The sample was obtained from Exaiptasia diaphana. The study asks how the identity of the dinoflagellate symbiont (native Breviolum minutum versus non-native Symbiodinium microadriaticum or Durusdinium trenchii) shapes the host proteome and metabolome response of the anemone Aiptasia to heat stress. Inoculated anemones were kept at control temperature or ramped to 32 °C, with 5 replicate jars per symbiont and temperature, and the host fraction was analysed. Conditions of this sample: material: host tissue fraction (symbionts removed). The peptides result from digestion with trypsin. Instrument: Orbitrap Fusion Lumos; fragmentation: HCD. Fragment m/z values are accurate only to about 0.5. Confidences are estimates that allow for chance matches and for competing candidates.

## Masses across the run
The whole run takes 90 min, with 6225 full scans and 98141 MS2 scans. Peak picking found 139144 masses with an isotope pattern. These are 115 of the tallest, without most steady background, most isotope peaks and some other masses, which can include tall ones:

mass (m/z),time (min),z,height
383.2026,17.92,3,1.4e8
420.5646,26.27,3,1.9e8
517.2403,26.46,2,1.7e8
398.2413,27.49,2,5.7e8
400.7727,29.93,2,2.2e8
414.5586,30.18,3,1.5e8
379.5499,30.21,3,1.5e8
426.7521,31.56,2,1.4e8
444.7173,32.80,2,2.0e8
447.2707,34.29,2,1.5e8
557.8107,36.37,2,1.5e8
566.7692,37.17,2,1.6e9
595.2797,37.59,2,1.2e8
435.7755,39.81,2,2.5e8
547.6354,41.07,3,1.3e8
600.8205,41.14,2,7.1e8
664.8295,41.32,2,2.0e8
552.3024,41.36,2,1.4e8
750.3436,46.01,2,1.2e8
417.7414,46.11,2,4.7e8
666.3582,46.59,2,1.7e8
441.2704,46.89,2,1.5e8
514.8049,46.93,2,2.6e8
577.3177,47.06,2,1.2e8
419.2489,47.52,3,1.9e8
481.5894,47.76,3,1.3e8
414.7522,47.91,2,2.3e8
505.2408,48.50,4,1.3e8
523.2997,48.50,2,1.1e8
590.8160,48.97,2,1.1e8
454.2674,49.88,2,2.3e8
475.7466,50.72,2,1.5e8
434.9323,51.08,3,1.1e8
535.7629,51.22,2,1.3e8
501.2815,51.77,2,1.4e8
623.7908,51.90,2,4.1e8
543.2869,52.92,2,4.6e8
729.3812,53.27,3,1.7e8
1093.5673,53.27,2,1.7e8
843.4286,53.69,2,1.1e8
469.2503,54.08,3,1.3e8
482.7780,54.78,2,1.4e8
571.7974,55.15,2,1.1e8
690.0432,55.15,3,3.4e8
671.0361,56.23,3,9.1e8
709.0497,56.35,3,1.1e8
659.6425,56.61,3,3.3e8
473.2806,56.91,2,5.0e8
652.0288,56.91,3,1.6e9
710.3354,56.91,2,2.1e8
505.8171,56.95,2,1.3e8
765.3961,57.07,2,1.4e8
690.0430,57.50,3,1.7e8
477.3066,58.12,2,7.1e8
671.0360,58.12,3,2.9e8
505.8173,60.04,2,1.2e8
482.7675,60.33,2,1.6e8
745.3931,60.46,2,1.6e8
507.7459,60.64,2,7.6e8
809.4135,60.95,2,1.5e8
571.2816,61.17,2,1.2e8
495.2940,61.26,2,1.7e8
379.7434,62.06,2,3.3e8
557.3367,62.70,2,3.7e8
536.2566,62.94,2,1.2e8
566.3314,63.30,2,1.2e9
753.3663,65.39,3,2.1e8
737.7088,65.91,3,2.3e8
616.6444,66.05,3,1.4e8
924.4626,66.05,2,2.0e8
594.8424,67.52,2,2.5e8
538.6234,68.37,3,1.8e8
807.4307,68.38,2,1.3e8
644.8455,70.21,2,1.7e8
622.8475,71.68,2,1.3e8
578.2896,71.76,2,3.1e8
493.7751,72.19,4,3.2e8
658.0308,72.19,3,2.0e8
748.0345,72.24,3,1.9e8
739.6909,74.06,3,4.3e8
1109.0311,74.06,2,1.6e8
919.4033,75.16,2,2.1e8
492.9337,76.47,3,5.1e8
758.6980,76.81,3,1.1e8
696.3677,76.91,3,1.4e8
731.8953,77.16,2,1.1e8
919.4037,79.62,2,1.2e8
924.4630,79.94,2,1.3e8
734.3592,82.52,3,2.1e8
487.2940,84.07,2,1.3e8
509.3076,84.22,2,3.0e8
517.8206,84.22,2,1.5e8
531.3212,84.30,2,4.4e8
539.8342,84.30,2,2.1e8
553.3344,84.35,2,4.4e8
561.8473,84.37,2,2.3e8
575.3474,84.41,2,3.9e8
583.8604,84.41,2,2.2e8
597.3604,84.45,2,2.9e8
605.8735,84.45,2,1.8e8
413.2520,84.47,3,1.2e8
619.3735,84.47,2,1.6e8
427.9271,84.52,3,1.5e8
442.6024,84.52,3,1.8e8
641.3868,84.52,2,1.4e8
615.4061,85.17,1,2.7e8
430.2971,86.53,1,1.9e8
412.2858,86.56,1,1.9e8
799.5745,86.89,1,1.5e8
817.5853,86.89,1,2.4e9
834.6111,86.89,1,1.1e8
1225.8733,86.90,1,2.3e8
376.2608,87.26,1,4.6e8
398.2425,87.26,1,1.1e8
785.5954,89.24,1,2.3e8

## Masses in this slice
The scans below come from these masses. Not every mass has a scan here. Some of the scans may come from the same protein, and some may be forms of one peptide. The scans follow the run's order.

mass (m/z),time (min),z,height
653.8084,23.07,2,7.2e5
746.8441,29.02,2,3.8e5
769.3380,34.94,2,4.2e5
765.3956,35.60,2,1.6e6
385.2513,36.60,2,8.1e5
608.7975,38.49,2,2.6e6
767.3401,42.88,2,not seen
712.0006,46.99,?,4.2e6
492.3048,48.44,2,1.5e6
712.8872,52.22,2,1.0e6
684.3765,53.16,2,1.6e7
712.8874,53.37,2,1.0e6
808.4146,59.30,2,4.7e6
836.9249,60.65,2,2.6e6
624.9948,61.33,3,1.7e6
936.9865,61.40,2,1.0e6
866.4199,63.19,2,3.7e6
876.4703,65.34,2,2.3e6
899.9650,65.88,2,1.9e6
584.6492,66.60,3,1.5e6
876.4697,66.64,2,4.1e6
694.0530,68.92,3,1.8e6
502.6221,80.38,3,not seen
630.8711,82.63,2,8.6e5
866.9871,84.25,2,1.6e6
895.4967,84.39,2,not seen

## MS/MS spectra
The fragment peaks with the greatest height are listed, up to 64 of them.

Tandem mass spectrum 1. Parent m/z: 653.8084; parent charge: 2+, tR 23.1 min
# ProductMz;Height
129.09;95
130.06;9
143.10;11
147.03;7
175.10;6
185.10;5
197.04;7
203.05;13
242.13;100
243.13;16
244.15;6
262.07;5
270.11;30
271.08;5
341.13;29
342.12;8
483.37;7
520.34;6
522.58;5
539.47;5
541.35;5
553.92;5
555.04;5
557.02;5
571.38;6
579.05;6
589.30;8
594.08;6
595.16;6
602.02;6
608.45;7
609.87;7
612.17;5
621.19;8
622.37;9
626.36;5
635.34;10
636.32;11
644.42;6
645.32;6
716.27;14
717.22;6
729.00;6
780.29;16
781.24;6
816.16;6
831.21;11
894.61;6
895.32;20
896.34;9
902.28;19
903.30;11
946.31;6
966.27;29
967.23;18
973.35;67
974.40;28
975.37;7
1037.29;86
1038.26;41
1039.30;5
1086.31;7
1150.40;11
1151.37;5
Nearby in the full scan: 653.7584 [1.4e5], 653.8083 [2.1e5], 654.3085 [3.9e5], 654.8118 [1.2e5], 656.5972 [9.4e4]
Annotated peaks:
129.09	a1
175.10	y1
242.13	a2
262.07	y2
270.11	b2
341.13	b3
594.08	y5
780.29	y7
781.24	y7 13C
895.32	y8
896.34	y8 13C
946.31	a9
966.27	y9
967.23	y9 13C
974.40	b9
975.37	b9 13C
1037.29	y10
1038.26	y10 13C
1150.40	y11
1151.37	y11 13C
Top candidate: [Carbamidomethyl]-VIAADGEM[Oxidation]NASR
ID confidence: 0.80
Could also be: n/a

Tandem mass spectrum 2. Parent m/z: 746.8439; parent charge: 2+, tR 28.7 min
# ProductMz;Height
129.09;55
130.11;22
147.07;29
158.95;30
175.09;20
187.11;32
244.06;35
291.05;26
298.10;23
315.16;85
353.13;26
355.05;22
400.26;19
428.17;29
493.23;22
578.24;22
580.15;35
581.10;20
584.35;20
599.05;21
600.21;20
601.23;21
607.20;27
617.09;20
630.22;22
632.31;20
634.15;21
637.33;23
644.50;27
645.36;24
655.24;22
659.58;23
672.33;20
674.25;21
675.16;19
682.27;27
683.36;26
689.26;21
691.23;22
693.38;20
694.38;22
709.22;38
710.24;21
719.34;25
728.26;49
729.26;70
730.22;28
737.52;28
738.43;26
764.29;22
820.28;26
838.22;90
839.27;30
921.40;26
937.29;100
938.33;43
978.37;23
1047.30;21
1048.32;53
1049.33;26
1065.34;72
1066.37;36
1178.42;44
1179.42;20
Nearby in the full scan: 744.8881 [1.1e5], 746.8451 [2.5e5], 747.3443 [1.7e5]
Annotated peaks:
129.09	y1-H2O
147.07	y1
158.95	a2
187.11	b2
291.05	y3
298.10	b3-NH3
315.16	b3
355.05	y7^2
428.17	b4
493.23	y5
580.15	y6
637.33	b6-H2O
655.24	b6
691.23	y7-H2O
709.22	y7
710.24	y7 13C
820.28	y8-H2O
838.22	y8
839.27	y8 13C
937.29	y9
938.33	y9 13C
1048.32	y10-NH3
1049.33	y10-NH3 13C
1065.34	y10
1066.37	y10 13C
1178.42	y11
1179.42	y11 13C
Top candidate: ADQLQVEESSDGSK
ID confidence: 0.99
Could also be: n/a

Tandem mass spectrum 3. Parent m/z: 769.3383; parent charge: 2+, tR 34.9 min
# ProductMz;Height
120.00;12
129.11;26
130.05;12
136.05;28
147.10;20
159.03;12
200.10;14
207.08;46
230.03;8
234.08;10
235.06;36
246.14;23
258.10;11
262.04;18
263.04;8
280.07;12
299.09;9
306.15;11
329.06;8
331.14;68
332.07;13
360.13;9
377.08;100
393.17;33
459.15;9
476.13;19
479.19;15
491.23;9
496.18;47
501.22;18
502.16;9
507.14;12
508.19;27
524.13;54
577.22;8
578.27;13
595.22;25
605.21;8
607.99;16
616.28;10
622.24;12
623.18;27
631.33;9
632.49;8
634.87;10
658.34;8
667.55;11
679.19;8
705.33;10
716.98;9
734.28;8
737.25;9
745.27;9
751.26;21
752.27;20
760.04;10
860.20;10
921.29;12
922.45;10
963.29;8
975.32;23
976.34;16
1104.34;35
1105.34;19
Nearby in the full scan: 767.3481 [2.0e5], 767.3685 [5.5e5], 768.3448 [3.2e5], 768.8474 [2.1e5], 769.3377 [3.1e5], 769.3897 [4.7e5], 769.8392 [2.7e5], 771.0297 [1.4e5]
Annotated peaks:
129.11	y1-H2O
136.05	immonium Y
147.10	y1
207.08	a2
234.08	y2
235.06	b2
306.15	b3
331.14	y3
501.22	y5
616.28	y6
745.27	y7
860.20	y8
975.32	y9
976.34	y9 13C
1104.34	y10
1105.34	y10 13C
Top candidate: AYAQEDDEDGLPSK
ID confidence: 0.99
Could also be: n/a

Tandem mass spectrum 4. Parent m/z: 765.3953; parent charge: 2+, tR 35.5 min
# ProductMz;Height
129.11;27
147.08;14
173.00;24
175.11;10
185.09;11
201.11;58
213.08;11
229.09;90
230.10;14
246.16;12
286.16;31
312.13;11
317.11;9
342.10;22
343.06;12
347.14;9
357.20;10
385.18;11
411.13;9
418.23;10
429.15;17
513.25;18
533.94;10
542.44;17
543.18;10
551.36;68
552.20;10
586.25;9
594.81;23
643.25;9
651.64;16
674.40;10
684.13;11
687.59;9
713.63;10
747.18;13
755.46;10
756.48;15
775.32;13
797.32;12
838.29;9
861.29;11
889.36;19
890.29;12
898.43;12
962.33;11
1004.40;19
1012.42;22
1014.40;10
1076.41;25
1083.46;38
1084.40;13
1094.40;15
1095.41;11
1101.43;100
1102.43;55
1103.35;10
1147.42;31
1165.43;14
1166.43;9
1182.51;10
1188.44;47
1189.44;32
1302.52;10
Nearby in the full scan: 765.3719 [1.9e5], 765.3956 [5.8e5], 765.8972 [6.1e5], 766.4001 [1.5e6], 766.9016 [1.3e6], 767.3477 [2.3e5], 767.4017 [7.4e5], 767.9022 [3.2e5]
Annotated peaks:
129.11	y1-H2O
147.08	y1
201.11	a2
229.09	b2
246.16	y2
342.10	b3
347.14	y3
411.13	b4-H2O
418.23	y4
429.15	b4
551.36	y10^2
594.81	y11^2
674.40	y6
756.48	p-H2O^2
775.32	y7
838.29	b8-H2O
889.36	y8
890.29	y8 13C
1004.40	y9
1094.40	b10-H2O
1101.43	y10
1102.43	y10 13C
1165.43	b11-H2O
1188.44	y11
1189.44	y11 13C
Top candidate: VEISPDNTQQATVK
ID confidence: 0.99
Could also be: n/a

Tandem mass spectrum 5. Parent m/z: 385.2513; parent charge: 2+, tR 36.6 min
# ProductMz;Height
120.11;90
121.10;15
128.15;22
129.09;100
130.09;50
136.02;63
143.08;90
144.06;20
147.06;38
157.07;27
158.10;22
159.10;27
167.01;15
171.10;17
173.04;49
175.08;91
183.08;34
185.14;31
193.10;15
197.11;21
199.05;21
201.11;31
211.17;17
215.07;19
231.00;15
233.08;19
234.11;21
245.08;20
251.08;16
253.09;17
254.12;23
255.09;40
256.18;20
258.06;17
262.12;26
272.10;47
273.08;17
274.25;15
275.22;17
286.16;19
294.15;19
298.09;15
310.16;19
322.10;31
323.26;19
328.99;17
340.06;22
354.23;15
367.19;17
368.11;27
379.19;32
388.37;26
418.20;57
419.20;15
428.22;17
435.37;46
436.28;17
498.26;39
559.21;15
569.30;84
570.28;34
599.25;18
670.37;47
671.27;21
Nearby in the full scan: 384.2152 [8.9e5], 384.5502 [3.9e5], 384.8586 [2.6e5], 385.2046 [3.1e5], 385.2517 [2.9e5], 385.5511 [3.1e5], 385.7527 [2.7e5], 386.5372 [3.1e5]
Annotated peaks:
157.07	y1-H2O
173.04	a2
175.08	y1
183.08	b2-H2O
201.11	b2
254.12	b3-H2O or y2-H2O
272.10	y2 or b3
367.19	b4-H2O or y3-H2O
498.26	y4
569.30	y5
570.28	y5 13C
670.37	y6
671.27	y6 13C
Top candidate: VTALIPR
ID confidence: 0.75
Could also be: n/a

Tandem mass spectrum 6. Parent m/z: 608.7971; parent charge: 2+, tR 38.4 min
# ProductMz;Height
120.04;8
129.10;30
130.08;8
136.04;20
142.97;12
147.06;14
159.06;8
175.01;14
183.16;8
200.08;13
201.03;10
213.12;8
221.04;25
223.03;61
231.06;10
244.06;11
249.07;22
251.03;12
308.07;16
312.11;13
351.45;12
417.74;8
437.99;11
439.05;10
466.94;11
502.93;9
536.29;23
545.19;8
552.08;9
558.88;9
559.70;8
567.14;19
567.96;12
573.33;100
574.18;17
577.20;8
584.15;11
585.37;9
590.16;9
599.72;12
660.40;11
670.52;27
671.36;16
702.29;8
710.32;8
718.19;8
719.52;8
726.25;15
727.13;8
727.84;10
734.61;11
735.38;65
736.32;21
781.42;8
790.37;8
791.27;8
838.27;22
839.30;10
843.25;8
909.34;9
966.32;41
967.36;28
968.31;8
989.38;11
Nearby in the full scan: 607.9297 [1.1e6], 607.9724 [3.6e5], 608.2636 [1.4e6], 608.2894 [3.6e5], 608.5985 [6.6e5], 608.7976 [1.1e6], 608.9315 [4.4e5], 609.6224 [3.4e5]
Annotated peaks:
129.10	y1-H2O
136.04	immonium Y
147.06	y1
223.03	a2
251.03	b2
308.07	b3
577.20	b7-NH3
599.72	p-H2O^2
710.32	y6
781.42	y7
838.27	y8
839.30	y8 13C
909.34	y9
966.32	y10
967.36	y10 13C
Top candidate: SYGAGASALYEK
ID confidence: 0.99
Could also be: n/a

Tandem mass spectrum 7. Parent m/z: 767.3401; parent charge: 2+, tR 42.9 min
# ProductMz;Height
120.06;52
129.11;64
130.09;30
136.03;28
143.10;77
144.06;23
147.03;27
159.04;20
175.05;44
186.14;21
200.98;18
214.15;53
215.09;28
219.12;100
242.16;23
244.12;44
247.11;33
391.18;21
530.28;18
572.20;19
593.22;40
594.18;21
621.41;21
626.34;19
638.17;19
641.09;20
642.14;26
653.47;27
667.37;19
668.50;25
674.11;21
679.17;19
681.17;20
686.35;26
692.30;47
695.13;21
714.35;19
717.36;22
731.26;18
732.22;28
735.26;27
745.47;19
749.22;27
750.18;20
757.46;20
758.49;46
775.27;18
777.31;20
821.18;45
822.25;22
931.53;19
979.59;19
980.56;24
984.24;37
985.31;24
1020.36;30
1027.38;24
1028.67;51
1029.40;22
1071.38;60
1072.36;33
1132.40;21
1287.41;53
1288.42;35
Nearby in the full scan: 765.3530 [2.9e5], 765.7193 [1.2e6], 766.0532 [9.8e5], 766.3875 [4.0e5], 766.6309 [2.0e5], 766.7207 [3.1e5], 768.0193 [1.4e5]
Annotated peaks:
136.03	immonium Y
175.05	y1
219.12	a2
247.11	b2
391.18	y3
593.22	y5
692.30	y6
758.49	p-H2O^2
821.18	y7
822.25	y7 13C
984.24	y8
985.31	y8 13C
1071.38	y9
1072.36	y9 13C
1287.41	y11
1288.42	y11 13C
Top candidate: FVSESYEVSDTDR
ID confidence: 0.99
Could also be: n/a

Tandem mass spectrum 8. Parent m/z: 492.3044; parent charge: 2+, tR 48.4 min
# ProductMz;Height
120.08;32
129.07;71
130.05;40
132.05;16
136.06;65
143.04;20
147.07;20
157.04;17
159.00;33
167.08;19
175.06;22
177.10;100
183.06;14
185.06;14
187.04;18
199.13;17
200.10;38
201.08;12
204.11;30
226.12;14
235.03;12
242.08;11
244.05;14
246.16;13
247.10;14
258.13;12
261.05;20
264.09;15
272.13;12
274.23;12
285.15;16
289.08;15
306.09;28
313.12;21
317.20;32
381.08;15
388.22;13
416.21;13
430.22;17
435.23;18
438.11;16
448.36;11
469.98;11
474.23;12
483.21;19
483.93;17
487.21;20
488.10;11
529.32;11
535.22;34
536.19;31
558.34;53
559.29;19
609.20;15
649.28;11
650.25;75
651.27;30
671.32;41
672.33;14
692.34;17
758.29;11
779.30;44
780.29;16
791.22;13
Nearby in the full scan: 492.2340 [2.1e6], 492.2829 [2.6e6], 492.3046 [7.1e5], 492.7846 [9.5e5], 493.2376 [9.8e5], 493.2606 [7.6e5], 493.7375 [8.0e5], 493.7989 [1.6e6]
Annotated peaks:
129.07	b2
157.04	y1-H2O
175.06	y1
200.10	b3
246.16	y2
285.15	a4
313.12	b4
317.20	y3
416.21	y4
483.21	p-H2O^2
487.21	y5
558.34	y6
559.29	y6 13C
649.28	b8-H2O
671.32	y7
672.33	y7 13C
Top candidate: GAALIAAVAAR
ID confidence: 0.99
Could also be: n/a

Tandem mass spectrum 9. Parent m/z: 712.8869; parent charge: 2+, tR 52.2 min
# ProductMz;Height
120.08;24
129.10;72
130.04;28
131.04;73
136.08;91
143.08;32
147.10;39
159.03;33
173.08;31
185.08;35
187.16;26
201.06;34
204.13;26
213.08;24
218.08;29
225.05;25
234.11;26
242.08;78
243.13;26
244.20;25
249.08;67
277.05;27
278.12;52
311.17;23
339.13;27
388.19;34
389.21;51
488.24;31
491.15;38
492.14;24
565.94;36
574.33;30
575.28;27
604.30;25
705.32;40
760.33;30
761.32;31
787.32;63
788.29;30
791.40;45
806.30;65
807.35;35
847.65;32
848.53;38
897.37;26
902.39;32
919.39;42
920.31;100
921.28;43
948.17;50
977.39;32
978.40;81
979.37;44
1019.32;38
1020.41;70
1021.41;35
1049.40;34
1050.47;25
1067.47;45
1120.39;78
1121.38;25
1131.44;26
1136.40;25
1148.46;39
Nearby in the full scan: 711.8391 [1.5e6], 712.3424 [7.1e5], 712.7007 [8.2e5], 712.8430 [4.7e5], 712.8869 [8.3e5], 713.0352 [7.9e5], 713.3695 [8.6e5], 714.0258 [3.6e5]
Annotated peaks:
147.10	y1
249.08	a2
277.05	b2
491.15	y4
604.30	y5
705.32	y6
806.30	y7
807.35	y7 13C
919.39	y8
1020.41	y9
1131.44	y10-NH3
1148.46	y10
Top candidate: YLQTLTTISAE[Carbamidomethyl]K
ID confidence: 0.75
Could also be: n/a

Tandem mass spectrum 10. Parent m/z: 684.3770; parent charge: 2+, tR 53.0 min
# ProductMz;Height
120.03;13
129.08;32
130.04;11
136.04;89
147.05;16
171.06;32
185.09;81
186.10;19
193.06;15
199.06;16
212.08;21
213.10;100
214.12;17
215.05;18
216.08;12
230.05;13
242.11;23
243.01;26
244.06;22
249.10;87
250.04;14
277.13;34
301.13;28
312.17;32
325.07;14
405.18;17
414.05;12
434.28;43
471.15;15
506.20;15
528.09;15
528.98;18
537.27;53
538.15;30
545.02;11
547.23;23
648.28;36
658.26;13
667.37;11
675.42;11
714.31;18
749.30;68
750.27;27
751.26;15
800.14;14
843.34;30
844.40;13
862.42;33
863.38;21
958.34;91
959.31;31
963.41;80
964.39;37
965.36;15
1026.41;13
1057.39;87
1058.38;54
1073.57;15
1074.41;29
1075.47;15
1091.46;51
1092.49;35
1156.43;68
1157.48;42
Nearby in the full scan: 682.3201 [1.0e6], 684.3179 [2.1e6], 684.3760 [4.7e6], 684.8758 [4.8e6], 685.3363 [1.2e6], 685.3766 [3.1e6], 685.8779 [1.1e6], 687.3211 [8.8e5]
Annotated peaks:
129.08	y1-H2O
147.05	y1
249.10	a2
277.13	b2
405.18	b3
434.28	y4
506.20	b4
547.23	y5
648.28	y6
675.42	p-H2O^2
749.30	y7
750.27	y7 13C
862.42	y8
863.38	y8 13C
963.41	y9
964.39	y9 13C
1074.41	b10-H2O or y10-NH3
1091.46	y10
Top candidate: YLQTLTTISAEK
ID confidence: 0.99
Could also be: n/a

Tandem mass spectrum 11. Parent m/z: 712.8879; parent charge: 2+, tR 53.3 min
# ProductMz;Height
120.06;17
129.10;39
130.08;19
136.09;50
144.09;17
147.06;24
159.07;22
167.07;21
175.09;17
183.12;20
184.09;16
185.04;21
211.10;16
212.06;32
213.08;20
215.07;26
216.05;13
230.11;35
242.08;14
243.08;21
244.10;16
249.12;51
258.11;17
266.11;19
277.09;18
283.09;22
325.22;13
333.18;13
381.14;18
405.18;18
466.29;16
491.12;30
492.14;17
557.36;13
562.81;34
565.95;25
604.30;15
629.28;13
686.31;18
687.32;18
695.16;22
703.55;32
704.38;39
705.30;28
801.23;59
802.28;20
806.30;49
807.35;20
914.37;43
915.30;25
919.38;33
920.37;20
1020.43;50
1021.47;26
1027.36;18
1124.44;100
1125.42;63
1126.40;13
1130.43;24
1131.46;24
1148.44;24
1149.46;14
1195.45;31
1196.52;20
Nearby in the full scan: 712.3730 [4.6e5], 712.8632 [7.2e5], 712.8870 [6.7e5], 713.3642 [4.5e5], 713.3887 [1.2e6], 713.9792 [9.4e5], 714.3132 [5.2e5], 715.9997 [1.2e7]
Relative to scan 10, this peptide measures about 57.02 Da heavier. Recurring here: that scan's b2, b3 and y1. Moved by the same mass: that scan's y4 to 491.12, y5 to 604.30, y6 to 705.30, y7 to 806.30, y8 to 919.38.
Annotated peaks:
147.06	y1
249.12	a2
277.09	b2
333.18	y2
405.18	b3
491.12	y4
604.30	y5
703.55	p-H2O^2
705.30	y6
806.30	y7
807.35	y7 13C
919.38	y8
920.37	y8 13C
1020.43	y9
1148.44	y10
1149.46	y10 13C
Top candidate: YLQTLTTISAE[Carbamidomethyl]K
ID confidence: 0.75
Could also be: n/a

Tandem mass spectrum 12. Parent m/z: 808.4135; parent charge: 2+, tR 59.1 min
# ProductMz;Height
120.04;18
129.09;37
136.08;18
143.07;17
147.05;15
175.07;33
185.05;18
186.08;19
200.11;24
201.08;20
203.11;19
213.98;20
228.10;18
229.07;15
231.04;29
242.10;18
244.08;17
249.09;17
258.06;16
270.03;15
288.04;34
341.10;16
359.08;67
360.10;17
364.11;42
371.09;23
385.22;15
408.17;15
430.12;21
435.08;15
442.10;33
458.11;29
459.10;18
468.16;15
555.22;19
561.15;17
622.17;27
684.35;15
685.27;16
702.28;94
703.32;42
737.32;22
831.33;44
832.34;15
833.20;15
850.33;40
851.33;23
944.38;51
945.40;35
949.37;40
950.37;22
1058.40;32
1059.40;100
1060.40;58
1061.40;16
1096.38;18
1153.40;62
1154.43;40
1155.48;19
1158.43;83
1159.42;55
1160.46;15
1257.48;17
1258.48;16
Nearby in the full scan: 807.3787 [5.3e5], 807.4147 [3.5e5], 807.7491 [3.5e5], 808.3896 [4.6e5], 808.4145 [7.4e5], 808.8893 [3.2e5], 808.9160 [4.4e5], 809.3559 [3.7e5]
Annotated peaks:
175.07	y1
203.11	a2
213.98	b2-NH3
231.04	b2
270.03	y2-H2O
288.04	y2
341.10	b3-H2O
359.08	b3
360.10	b3 13C
430.12	a4
458.11	b4
684.35	y6-H2O or y12-H2O^2
685.27	y6-NH3
702.28	y6
703.32	y6 13C
831.33	y7
832.34	y7 13C
944.38	y8
945.40	y8 13C
1059.40	y9
1060.40	y9 13C
1158.43	y10
1159.42	y10 13C
1257.48	y11
1258.48	y11 13C
Top candidate: TEQVVDLEPSTELR
ID confidence: 0.99
Could also be: n/a

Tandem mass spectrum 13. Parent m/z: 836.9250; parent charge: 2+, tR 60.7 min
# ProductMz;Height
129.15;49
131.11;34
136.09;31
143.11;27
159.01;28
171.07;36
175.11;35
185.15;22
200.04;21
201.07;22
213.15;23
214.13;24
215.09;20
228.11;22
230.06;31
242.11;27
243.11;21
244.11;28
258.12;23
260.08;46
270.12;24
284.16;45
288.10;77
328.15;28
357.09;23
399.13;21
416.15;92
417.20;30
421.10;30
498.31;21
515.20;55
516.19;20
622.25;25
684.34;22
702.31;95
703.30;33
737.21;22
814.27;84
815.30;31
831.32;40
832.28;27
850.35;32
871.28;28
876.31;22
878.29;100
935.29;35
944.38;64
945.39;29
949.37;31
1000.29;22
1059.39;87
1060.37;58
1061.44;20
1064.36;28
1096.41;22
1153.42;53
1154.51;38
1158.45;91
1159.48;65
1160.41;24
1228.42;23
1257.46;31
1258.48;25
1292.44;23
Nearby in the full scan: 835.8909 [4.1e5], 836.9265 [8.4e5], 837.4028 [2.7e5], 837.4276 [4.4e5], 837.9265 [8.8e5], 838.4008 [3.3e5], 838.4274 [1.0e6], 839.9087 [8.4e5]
Compared with scan 12, the neutral mass is about 57.02 Da heavier. Shared peaks include scan 12's y1, y2, y6, y7, y8, y9, y10 and y11. Moved by the same mass: that scan's b3 to 416.15, b4 to 515.20.
Annotated peaks:
131.11	a1
159.01	b1
175.11	y1
260.08	a2
270.12	y2-H2O or b2-H2O
288.10	y2
399.13	b3-NH3 or y3-H2O
416.15	b3
417.20	y3
515.20	b4
516.19	b4 13C
684.34	y6-H2O or y12-H2O^2
702.31	y6
703.30	y6 13C
831.32	y7
944.38	y8
945.39	y8 13C
1059.39	y9
1060.37	y9 13C
1158.45	y10
1159.48	y10 13C
1257.46	y11
1258.48	y11 13C
Top candidate: [Carbamidomethyl]-TEQVVDLEPSTELR
ID confidence: 0.85
Could also be: n/a

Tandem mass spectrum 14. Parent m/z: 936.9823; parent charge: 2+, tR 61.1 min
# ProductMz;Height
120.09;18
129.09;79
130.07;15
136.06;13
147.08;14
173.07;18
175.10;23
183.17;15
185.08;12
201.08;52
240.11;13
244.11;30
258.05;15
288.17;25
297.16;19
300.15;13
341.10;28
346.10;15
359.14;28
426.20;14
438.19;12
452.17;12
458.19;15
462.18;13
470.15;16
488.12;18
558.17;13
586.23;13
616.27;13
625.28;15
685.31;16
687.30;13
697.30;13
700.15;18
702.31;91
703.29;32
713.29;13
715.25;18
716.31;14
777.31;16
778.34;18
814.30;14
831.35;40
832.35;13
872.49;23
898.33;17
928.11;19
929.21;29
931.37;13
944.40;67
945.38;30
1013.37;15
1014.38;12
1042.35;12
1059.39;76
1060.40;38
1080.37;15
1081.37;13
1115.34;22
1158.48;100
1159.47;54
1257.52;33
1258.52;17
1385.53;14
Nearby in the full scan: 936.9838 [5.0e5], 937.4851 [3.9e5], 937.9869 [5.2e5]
Relative to scan 13, the neutral mass is about 200.11 Da heavier. The peaks in common include that scan's y1, y2, y6, y7, y8, y9, y10 and y11. Moved by the same mass: scan 13's b1 to 359.14 (b3 here), b3 to 616.27 (b5 here), b4 to 715.25 (b6 here).
Annotated peaks:
175.10	y1
240.11	b2-H2O
258.05	b2
288.17	y2
341.10	b3-H2O
359.14	b3
470.15	b4-H2O
488.12	b4
586.23	b10^2
616.27	b5
687.30	a6
697.30	b6-H2O
702.31	y6
703.29	y6 13C
715.25	b6
814.30	b7
831.35	y7
832.35	y7 13C
872.49	y15^2
928.11	p-H2O^2
929.21	b8
944.40	y8
945.38	y8 13C
1042.35	b9
1059.39	y9
1060.40	y9 13C
1158.48	y10
1159.47	y10 13C
1257.52	y11
1258.52	y11 13C
1385.53	y12
Top candidate: [Acetyl]-SKTEQVVDLEPSTELR
ID confidence: 0.99
Could also be: n/a

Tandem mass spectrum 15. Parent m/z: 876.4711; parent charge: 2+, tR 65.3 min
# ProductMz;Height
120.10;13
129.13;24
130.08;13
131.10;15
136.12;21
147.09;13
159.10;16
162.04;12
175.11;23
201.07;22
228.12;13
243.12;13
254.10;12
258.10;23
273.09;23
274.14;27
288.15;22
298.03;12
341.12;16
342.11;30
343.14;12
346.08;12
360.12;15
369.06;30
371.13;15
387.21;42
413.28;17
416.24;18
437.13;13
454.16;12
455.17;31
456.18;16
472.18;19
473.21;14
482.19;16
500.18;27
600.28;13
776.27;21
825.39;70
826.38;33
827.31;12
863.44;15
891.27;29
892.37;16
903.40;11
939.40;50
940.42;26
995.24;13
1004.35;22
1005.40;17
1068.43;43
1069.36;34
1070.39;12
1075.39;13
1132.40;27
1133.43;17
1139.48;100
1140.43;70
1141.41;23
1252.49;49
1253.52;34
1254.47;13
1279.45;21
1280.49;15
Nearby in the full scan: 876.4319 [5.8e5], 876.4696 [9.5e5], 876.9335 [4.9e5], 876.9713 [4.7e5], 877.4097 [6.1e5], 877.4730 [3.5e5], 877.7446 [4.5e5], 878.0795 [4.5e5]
Annotated peaks:
175.11	y1
201.07	b2
254.10	b3-H2O
288.15	y2
369.06	b4-H2O
387.21	b4
416.24	y3
472.18	a5
482.19	b5-H2O
500.18	b5
600.28	y5
776.27	y14^2
825.39	y7
826.38	y7 13C
939.40	y8
940.42	y8 13C
1068.43	y9
1069.36	y9 13C
1139.48	y10
1140.43	y10 13C
1252.49	y11
1253.52	y11 13C
Top candidate: EAADIIAENPQAIQLR
ID confidence: 0.50
Could also be: EAADIIAENPQALQLR (prob. 0.50)
The sequence fits with Ile and with Leu.

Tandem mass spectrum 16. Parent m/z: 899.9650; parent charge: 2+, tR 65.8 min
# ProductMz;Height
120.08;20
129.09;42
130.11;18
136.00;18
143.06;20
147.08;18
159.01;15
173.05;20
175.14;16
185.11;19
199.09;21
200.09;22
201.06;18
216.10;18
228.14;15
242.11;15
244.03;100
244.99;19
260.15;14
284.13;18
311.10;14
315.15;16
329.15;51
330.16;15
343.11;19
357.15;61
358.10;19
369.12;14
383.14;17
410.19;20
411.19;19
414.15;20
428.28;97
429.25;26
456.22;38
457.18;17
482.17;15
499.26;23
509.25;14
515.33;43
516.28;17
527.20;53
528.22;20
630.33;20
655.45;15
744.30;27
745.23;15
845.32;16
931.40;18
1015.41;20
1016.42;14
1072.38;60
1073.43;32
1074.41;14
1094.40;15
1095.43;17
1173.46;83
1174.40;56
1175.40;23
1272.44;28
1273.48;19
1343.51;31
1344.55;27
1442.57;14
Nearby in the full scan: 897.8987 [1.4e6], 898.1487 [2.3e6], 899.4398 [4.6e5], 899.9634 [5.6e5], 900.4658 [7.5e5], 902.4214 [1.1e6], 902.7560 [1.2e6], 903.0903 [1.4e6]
Annotated peaks: no ion series assigned
Top candidate: none found

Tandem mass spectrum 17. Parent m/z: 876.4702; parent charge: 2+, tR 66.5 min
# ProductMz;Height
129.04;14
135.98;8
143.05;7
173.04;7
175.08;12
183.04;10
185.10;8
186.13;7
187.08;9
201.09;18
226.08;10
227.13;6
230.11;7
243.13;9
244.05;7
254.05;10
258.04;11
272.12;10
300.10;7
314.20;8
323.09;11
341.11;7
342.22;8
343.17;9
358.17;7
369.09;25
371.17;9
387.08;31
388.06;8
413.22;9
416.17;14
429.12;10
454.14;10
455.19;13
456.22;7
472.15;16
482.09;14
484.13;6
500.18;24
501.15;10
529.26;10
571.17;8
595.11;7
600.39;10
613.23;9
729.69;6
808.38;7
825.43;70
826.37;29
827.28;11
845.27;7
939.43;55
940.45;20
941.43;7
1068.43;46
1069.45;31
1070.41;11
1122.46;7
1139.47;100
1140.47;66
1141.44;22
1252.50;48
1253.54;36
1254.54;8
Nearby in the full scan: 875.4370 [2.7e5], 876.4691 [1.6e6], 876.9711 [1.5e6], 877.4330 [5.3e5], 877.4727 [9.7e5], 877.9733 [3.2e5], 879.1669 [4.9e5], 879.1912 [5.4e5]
Annotated peaks:
173.04	a2
175.08	y1
183.04	b2-H2O
201.09	b2
254.05	b3-H2O
272.12	b3
369.09	b4-H2O
387.08	b4
388.06	b4 13C
416.17	y3
472.15	a5
482.09	b5-H2O
500.18	b5
501.15	b5 13C
529.26	y4
595.11	b6-H2O
600.39	y5
613.23	b6
808.38	y7-NH3
825.43	y7
826.37	y7 13C
939.43	y8
940.45	y8 13C
1068.43	y9
1069.45	y9 13C
1122.46	y10-NH3
1139.47	y10
1140.47	y10 13C
1252.50	y11
1253.54	y11 13C
Top candidate: EAADIIAENPQAIQLR
ID confidence: 0.50
Could also be: EAADIIAENPQALQLR (prob. 0.50)
The sequence fits with Ile and with Leu.

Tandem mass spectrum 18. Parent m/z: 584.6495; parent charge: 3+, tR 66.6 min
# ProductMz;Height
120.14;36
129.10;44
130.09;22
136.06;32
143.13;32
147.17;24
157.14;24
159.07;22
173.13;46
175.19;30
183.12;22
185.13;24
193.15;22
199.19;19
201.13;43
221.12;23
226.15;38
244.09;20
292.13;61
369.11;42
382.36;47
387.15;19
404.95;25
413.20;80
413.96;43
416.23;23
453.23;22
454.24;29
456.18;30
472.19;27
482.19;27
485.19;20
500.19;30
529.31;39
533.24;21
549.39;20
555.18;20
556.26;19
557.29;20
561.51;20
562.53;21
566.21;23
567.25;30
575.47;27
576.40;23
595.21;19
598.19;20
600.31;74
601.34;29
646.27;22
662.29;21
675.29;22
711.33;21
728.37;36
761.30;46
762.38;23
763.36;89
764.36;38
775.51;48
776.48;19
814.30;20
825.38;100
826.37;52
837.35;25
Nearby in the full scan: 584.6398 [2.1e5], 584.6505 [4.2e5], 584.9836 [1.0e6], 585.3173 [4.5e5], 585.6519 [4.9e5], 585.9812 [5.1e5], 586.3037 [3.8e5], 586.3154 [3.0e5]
Annotated peaks:
173.13	a2
175.19	y1
201.13	b2
244.09	a3
369.11	b4-H2O
387.15	b4
413.20	y7^2
416.23	y3
472.19	a5
482.19	b5-H2O
500.19	b5
529.31	y4
600.31	y5
601.34	y5 13C
711.33	y6-NH3
728.37	y6
825.38	y7
826.37	y7 13C
Top candidate: EAADIIAENPQAIQLR
ID confidence: 0.50
Could also be: EAADIIAENPQALQLR (prob. 0.50)
The sequence fits with Ile and with Leu.

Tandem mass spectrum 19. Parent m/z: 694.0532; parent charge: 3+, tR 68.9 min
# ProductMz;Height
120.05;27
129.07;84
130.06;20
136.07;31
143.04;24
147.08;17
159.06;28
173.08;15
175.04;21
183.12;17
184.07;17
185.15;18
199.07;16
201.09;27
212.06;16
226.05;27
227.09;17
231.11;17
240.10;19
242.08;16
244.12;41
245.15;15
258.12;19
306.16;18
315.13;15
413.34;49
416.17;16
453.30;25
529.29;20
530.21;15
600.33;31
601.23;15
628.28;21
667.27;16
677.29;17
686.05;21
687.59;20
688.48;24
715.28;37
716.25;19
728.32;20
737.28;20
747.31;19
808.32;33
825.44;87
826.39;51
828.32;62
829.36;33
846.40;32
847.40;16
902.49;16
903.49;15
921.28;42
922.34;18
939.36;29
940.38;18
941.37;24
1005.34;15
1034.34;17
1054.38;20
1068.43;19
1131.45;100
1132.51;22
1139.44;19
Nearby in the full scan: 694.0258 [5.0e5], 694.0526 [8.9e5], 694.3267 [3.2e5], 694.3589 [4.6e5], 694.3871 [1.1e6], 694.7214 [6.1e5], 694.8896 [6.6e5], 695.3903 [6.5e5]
Annotated peaks:
173.08	a2
175.04	y1
183.12	b2-H2O
201.09	b2
413.34	y7^2
416.17	y3
529.29	y4 or b5
600.33	y5
601.23	y5 13C
628.28	b12^2
677.29	b13^2
715.28	b7
716.25	b7 13C
728.32	y6
825.44	y7
826.39	y7 13C
828.32	b8
829.36	b8 13C
939.36	y8
1068.43	y9
1139.44	y10
Top candidate: SLKEAADIIAENPQAIQLR
ID confidence: 0.50
Could also be: SLKEAADIIAENPQALQLR (prob. 0.50)
The sequence fits with Ile and with Leu.

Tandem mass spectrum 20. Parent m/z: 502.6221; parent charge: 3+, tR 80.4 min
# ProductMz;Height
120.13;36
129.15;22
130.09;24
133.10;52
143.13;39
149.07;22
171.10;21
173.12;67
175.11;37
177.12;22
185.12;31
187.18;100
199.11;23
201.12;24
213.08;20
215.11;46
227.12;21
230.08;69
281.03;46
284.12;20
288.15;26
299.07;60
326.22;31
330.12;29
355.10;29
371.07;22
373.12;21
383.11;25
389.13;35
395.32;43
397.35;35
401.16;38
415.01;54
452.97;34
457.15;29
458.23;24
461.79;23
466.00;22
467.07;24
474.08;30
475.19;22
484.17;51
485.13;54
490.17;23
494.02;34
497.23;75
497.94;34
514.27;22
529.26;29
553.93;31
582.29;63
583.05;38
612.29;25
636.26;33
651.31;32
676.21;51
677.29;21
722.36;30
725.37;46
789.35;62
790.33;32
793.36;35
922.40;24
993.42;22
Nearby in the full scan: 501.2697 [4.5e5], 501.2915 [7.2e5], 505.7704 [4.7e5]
Annotated peaks:
175.11	y1
213.08	b2-NH3
230.08	b2
288.15	y2
397.35	y7^2
401.16	y3
461.79	y8^2
514.27	y4
553.93	y10^2
582.29	y11^2
651.31	y5
722.36	y6
793.36	y7
922.40	y8
993.42	y9
Top candidate: DNLGLAEAAHLLIR
ID confidence: 0.99
Could also be: n/a

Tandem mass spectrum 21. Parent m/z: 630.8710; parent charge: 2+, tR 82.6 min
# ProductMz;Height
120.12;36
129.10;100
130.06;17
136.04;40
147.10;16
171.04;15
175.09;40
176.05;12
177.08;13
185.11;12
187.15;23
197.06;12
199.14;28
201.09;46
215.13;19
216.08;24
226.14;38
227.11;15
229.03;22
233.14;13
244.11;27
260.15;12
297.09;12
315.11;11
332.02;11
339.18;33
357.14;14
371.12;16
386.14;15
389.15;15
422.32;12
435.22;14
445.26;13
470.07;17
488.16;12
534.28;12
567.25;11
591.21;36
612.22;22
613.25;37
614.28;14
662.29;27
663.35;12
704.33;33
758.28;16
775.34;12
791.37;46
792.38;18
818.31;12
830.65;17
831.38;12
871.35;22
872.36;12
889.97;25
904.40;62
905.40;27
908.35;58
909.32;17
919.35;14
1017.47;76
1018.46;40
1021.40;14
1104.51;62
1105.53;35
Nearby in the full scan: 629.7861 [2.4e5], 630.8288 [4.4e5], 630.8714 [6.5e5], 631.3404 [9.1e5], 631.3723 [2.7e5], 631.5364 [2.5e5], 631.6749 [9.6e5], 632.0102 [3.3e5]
Annotated peaks:
120.12	immonium F
129.10	a1
175.09	y1
216.08	a2
244.11	b2
339.18	b3-H2O
357.14	b3
435.22	y3
470.07	b4
534.28	y4
662.29	y5
663.35	y5 13C
791.37	y6
792.38	y6 13C
904.40	y7
905.40	y7 13C
1017.47	y8
1018.46	y8 13C
1104.51	y9
1105.53	y9 13C
Top candidate: [Carbamidomethyl]-VSLLEQVFIR
ID confidence: 0.85
Could also be: n/a

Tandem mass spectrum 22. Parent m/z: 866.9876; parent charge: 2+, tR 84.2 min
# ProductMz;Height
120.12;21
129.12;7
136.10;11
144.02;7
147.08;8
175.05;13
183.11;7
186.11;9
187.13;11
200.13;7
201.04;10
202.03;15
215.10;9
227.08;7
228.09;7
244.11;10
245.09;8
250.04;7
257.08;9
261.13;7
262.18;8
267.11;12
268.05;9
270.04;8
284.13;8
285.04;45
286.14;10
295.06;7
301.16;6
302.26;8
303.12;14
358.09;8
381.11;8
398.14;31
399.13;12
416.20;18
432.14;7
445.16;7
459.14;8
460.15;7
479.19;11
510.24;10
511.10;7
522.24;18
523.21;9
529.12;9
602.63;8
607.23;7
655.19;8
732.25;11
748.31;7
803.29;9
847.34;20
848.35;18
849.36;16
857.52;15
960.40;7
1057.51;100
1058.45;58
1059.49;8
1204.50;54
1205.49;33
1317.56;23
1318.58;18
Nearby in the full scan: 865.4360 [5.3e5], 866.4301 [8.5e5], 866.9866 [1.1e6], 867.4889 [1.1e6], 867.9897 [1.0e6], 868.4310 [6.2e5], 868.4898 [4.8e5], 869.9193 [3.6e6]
Annotated peaks:
120.12	immonium F
175.05	y1
202.03	b2
244.11	y2-H2O
262.18	y2
285.04	b3-H2O
303.12	b3
358.09	y3-NH3
398.14	b4-H2O
416.20	b4
522.24	y4
529.12	b5 or y9^2
732.25	y6-H2O
847.34	y7
960.40	y8
1057.51	y9
1058.45	y9 13C
1204.50	y10
1205.49	y10 13C
1317.56	y11
1318.58	y11 13C
Top candidate: NSTIIFPLPIDFISR
ID confidence: 0.65
Could also be: NSTIIFPLPIDFLSR (prob. 0.35)
The sequence fits with Ile and with Leu.

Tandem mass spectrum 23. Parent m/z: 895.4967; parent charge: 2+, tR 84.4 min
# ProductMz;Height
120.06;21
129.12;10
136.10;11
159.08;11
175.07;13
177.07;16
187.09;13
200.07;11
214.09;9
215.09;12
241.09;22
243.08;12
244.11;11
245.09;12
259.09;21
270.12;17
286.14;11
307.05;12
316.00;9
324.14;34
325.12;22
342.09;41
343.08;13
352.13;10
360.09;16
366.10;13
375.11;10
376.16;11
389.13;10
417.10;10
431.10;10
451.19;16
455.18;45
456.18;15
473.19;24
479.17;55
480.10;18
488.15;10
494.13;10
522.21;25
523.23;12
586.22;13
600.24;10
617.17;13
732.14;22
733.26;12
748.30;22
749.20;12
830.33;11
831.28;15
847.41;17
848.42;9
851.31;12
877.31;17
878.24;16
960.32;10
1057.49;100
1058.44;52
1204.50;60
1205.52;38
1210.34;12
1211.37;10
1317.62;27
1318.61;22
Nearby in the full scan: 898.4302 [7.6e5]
Annotated peaks:
120.06	immonium F
175.07	y1
241.09	b2-H2O
245.09	y2-NH3
259.09	b2
342.09	b3-H2O
360.09	b3
375.11	y3
455.18	b4-H2O
473.19	b4
522.21	y4
586.22	b5
830.33	b7
847.41	y7
848.42	y7 13C
1057.49	y9
1058.44	y9 13C
1204.50	y10
1205.52	y10 13C
1317.62	y11
1318.61	y11 13C
Top candidate: [Carbamidomethyl]-NSTIIFPLPIDFISR
ID confidence: 0.50
Could also be: [Carbamidomethyl]-NSTIIFPLPIDFLSR (prob. 0.20)
The sequence fits with Ile and with Leu.

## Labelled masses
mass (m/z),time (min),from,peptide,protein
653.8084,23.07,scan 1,[Carbamidomethyl]-VIAADGEM[Oxidation]NASR (uncertain),"Band 7 domain-containing protein (A0A913Y613), if the peptide is right"
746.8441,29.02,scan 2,ADQLQVEESSDGSK,Band 7 domain-containing protein (A0A913Y613)
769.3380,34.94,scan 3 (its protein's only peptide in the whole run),AYAQEDDEDGLPSK,RRM domain-containing protein (A0A913XXL6) (rests on one peptide)
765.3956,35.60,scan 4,VEISPDNTQQATVK,von Willebrand factor A domain-containing protein 5A (A0A913YFS8)
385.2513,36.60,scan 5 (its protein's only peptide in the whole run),VTALIPR (uncertain),"Uncharacterized protein (A0A913YAQ0), if the peptide is right (rests on one peptide)"
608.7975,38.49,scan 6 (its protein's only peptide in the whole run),SYGAGASALYEK,ATP synthase subunit gamma (A0A913X804) (rests on one peptide)
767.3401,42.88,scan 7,FVSESYEVSDTDR,CDK5 regulatory subunit-associated protein 3 (A0A913WRS4)
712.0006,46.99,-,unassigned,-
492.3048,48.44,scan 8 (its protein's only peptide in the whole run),GAALIAAVAAR,Phosphotransferase (A0A913X764) (rests on one peptide)
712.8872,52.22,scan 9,YLQTLTTISAE[Carbamidomethyl]K (uncertain),"Band 7 domain-containing protein (A0A913Y613), if the peptide is right"
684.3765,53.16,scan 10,YLQTLTTISAEK,Band 7 domain-containing protein (A0A913Y613)
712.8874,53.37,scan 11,YLQTLTTISAE[Carbamidomethyl]K (uncertain),"Band 7 domain-containing protein (A0A913Y613), if the peptide is right"
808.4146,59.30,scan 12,TEQVVDLEPSTELR,MSP domain-containing protein (A0A913WRG3)
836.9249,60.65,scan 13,[Carbamidomethyl]-TEQVVDLEPSTELR,MSP domain-containing protein (A0A913WRG3)
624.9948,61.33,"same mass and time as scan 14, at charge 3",[Acetyl]-SKTEQVVDLEPSTELR,MSP domain-containing protein (A0A913WRG3)
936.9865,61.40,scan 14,[Acetyl]-SKTEQVVDLEPSTELR,MSP domain-containing protein (A0A913WRG3)
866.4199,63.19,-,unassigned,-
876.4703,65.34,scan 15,EAADIIAENPQAIQLR (I or L uncertain),Band 7 domain-containing protein (A0A913Y613)
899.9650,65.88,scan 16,unassigned,-
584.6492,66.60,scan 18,EAADIIAENPQAIQLR (I or L uncertain),Band 7 domain-containing protein (A0A913Y613)
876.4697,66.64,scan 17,EAADIIAENPQAIQLR (I or L uncertain),Band 7 domain-containing protein (A0A913Y613)
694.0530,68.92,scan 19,SLKEAADIIAENPQAIQLR (I or L uncertain),Band 7 domain-containing protein (A0A913Y613)
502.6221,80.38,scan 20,DNLGLAEAAHLLIR,CDK5 regulatory subunit-associated protein 3 (A0A913WRS4)
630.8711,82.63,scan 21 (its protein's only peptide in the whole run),[Carbamidomethyl]-VSLLEQVFIR,Small nuclear ribonucleoprotein Sm D3 (A0A913XKL2) (rests on one peptide)
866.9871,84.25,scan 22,NSTIIFPLPIDFISR (I or L uncertain),a variant or close relative of Band 7 domain-containing protein (A0A913Y613)
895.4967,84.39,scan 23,[Carbamidomethyl]-NSTIIFPLPIDFISR (uncertain),"a variant or close relative of Band 7 domain-containing protein (A0A913Y613), if the peptide is right"

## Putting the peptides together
- Scans 2, 10, 15, 17, 18, 19 and 22: 5 peptides of Band 7 domain-containing protein (A0A913Y613) or of its close relatives. Scans 1, 9, 11 and 23 may belong here too.
- Scans 7 and 20: 2 peptides of CDK5 regulatory subunit-associated protein 3 (A0A913WRS4). These scans cover residues 114-127 and 220-232 of its 550 residues.
- Scans 12, 13 and 14: 2 peptides of MSP domain-containing protein (A0A913WRG3). These scans cover residues 2-17 of its 268 residues.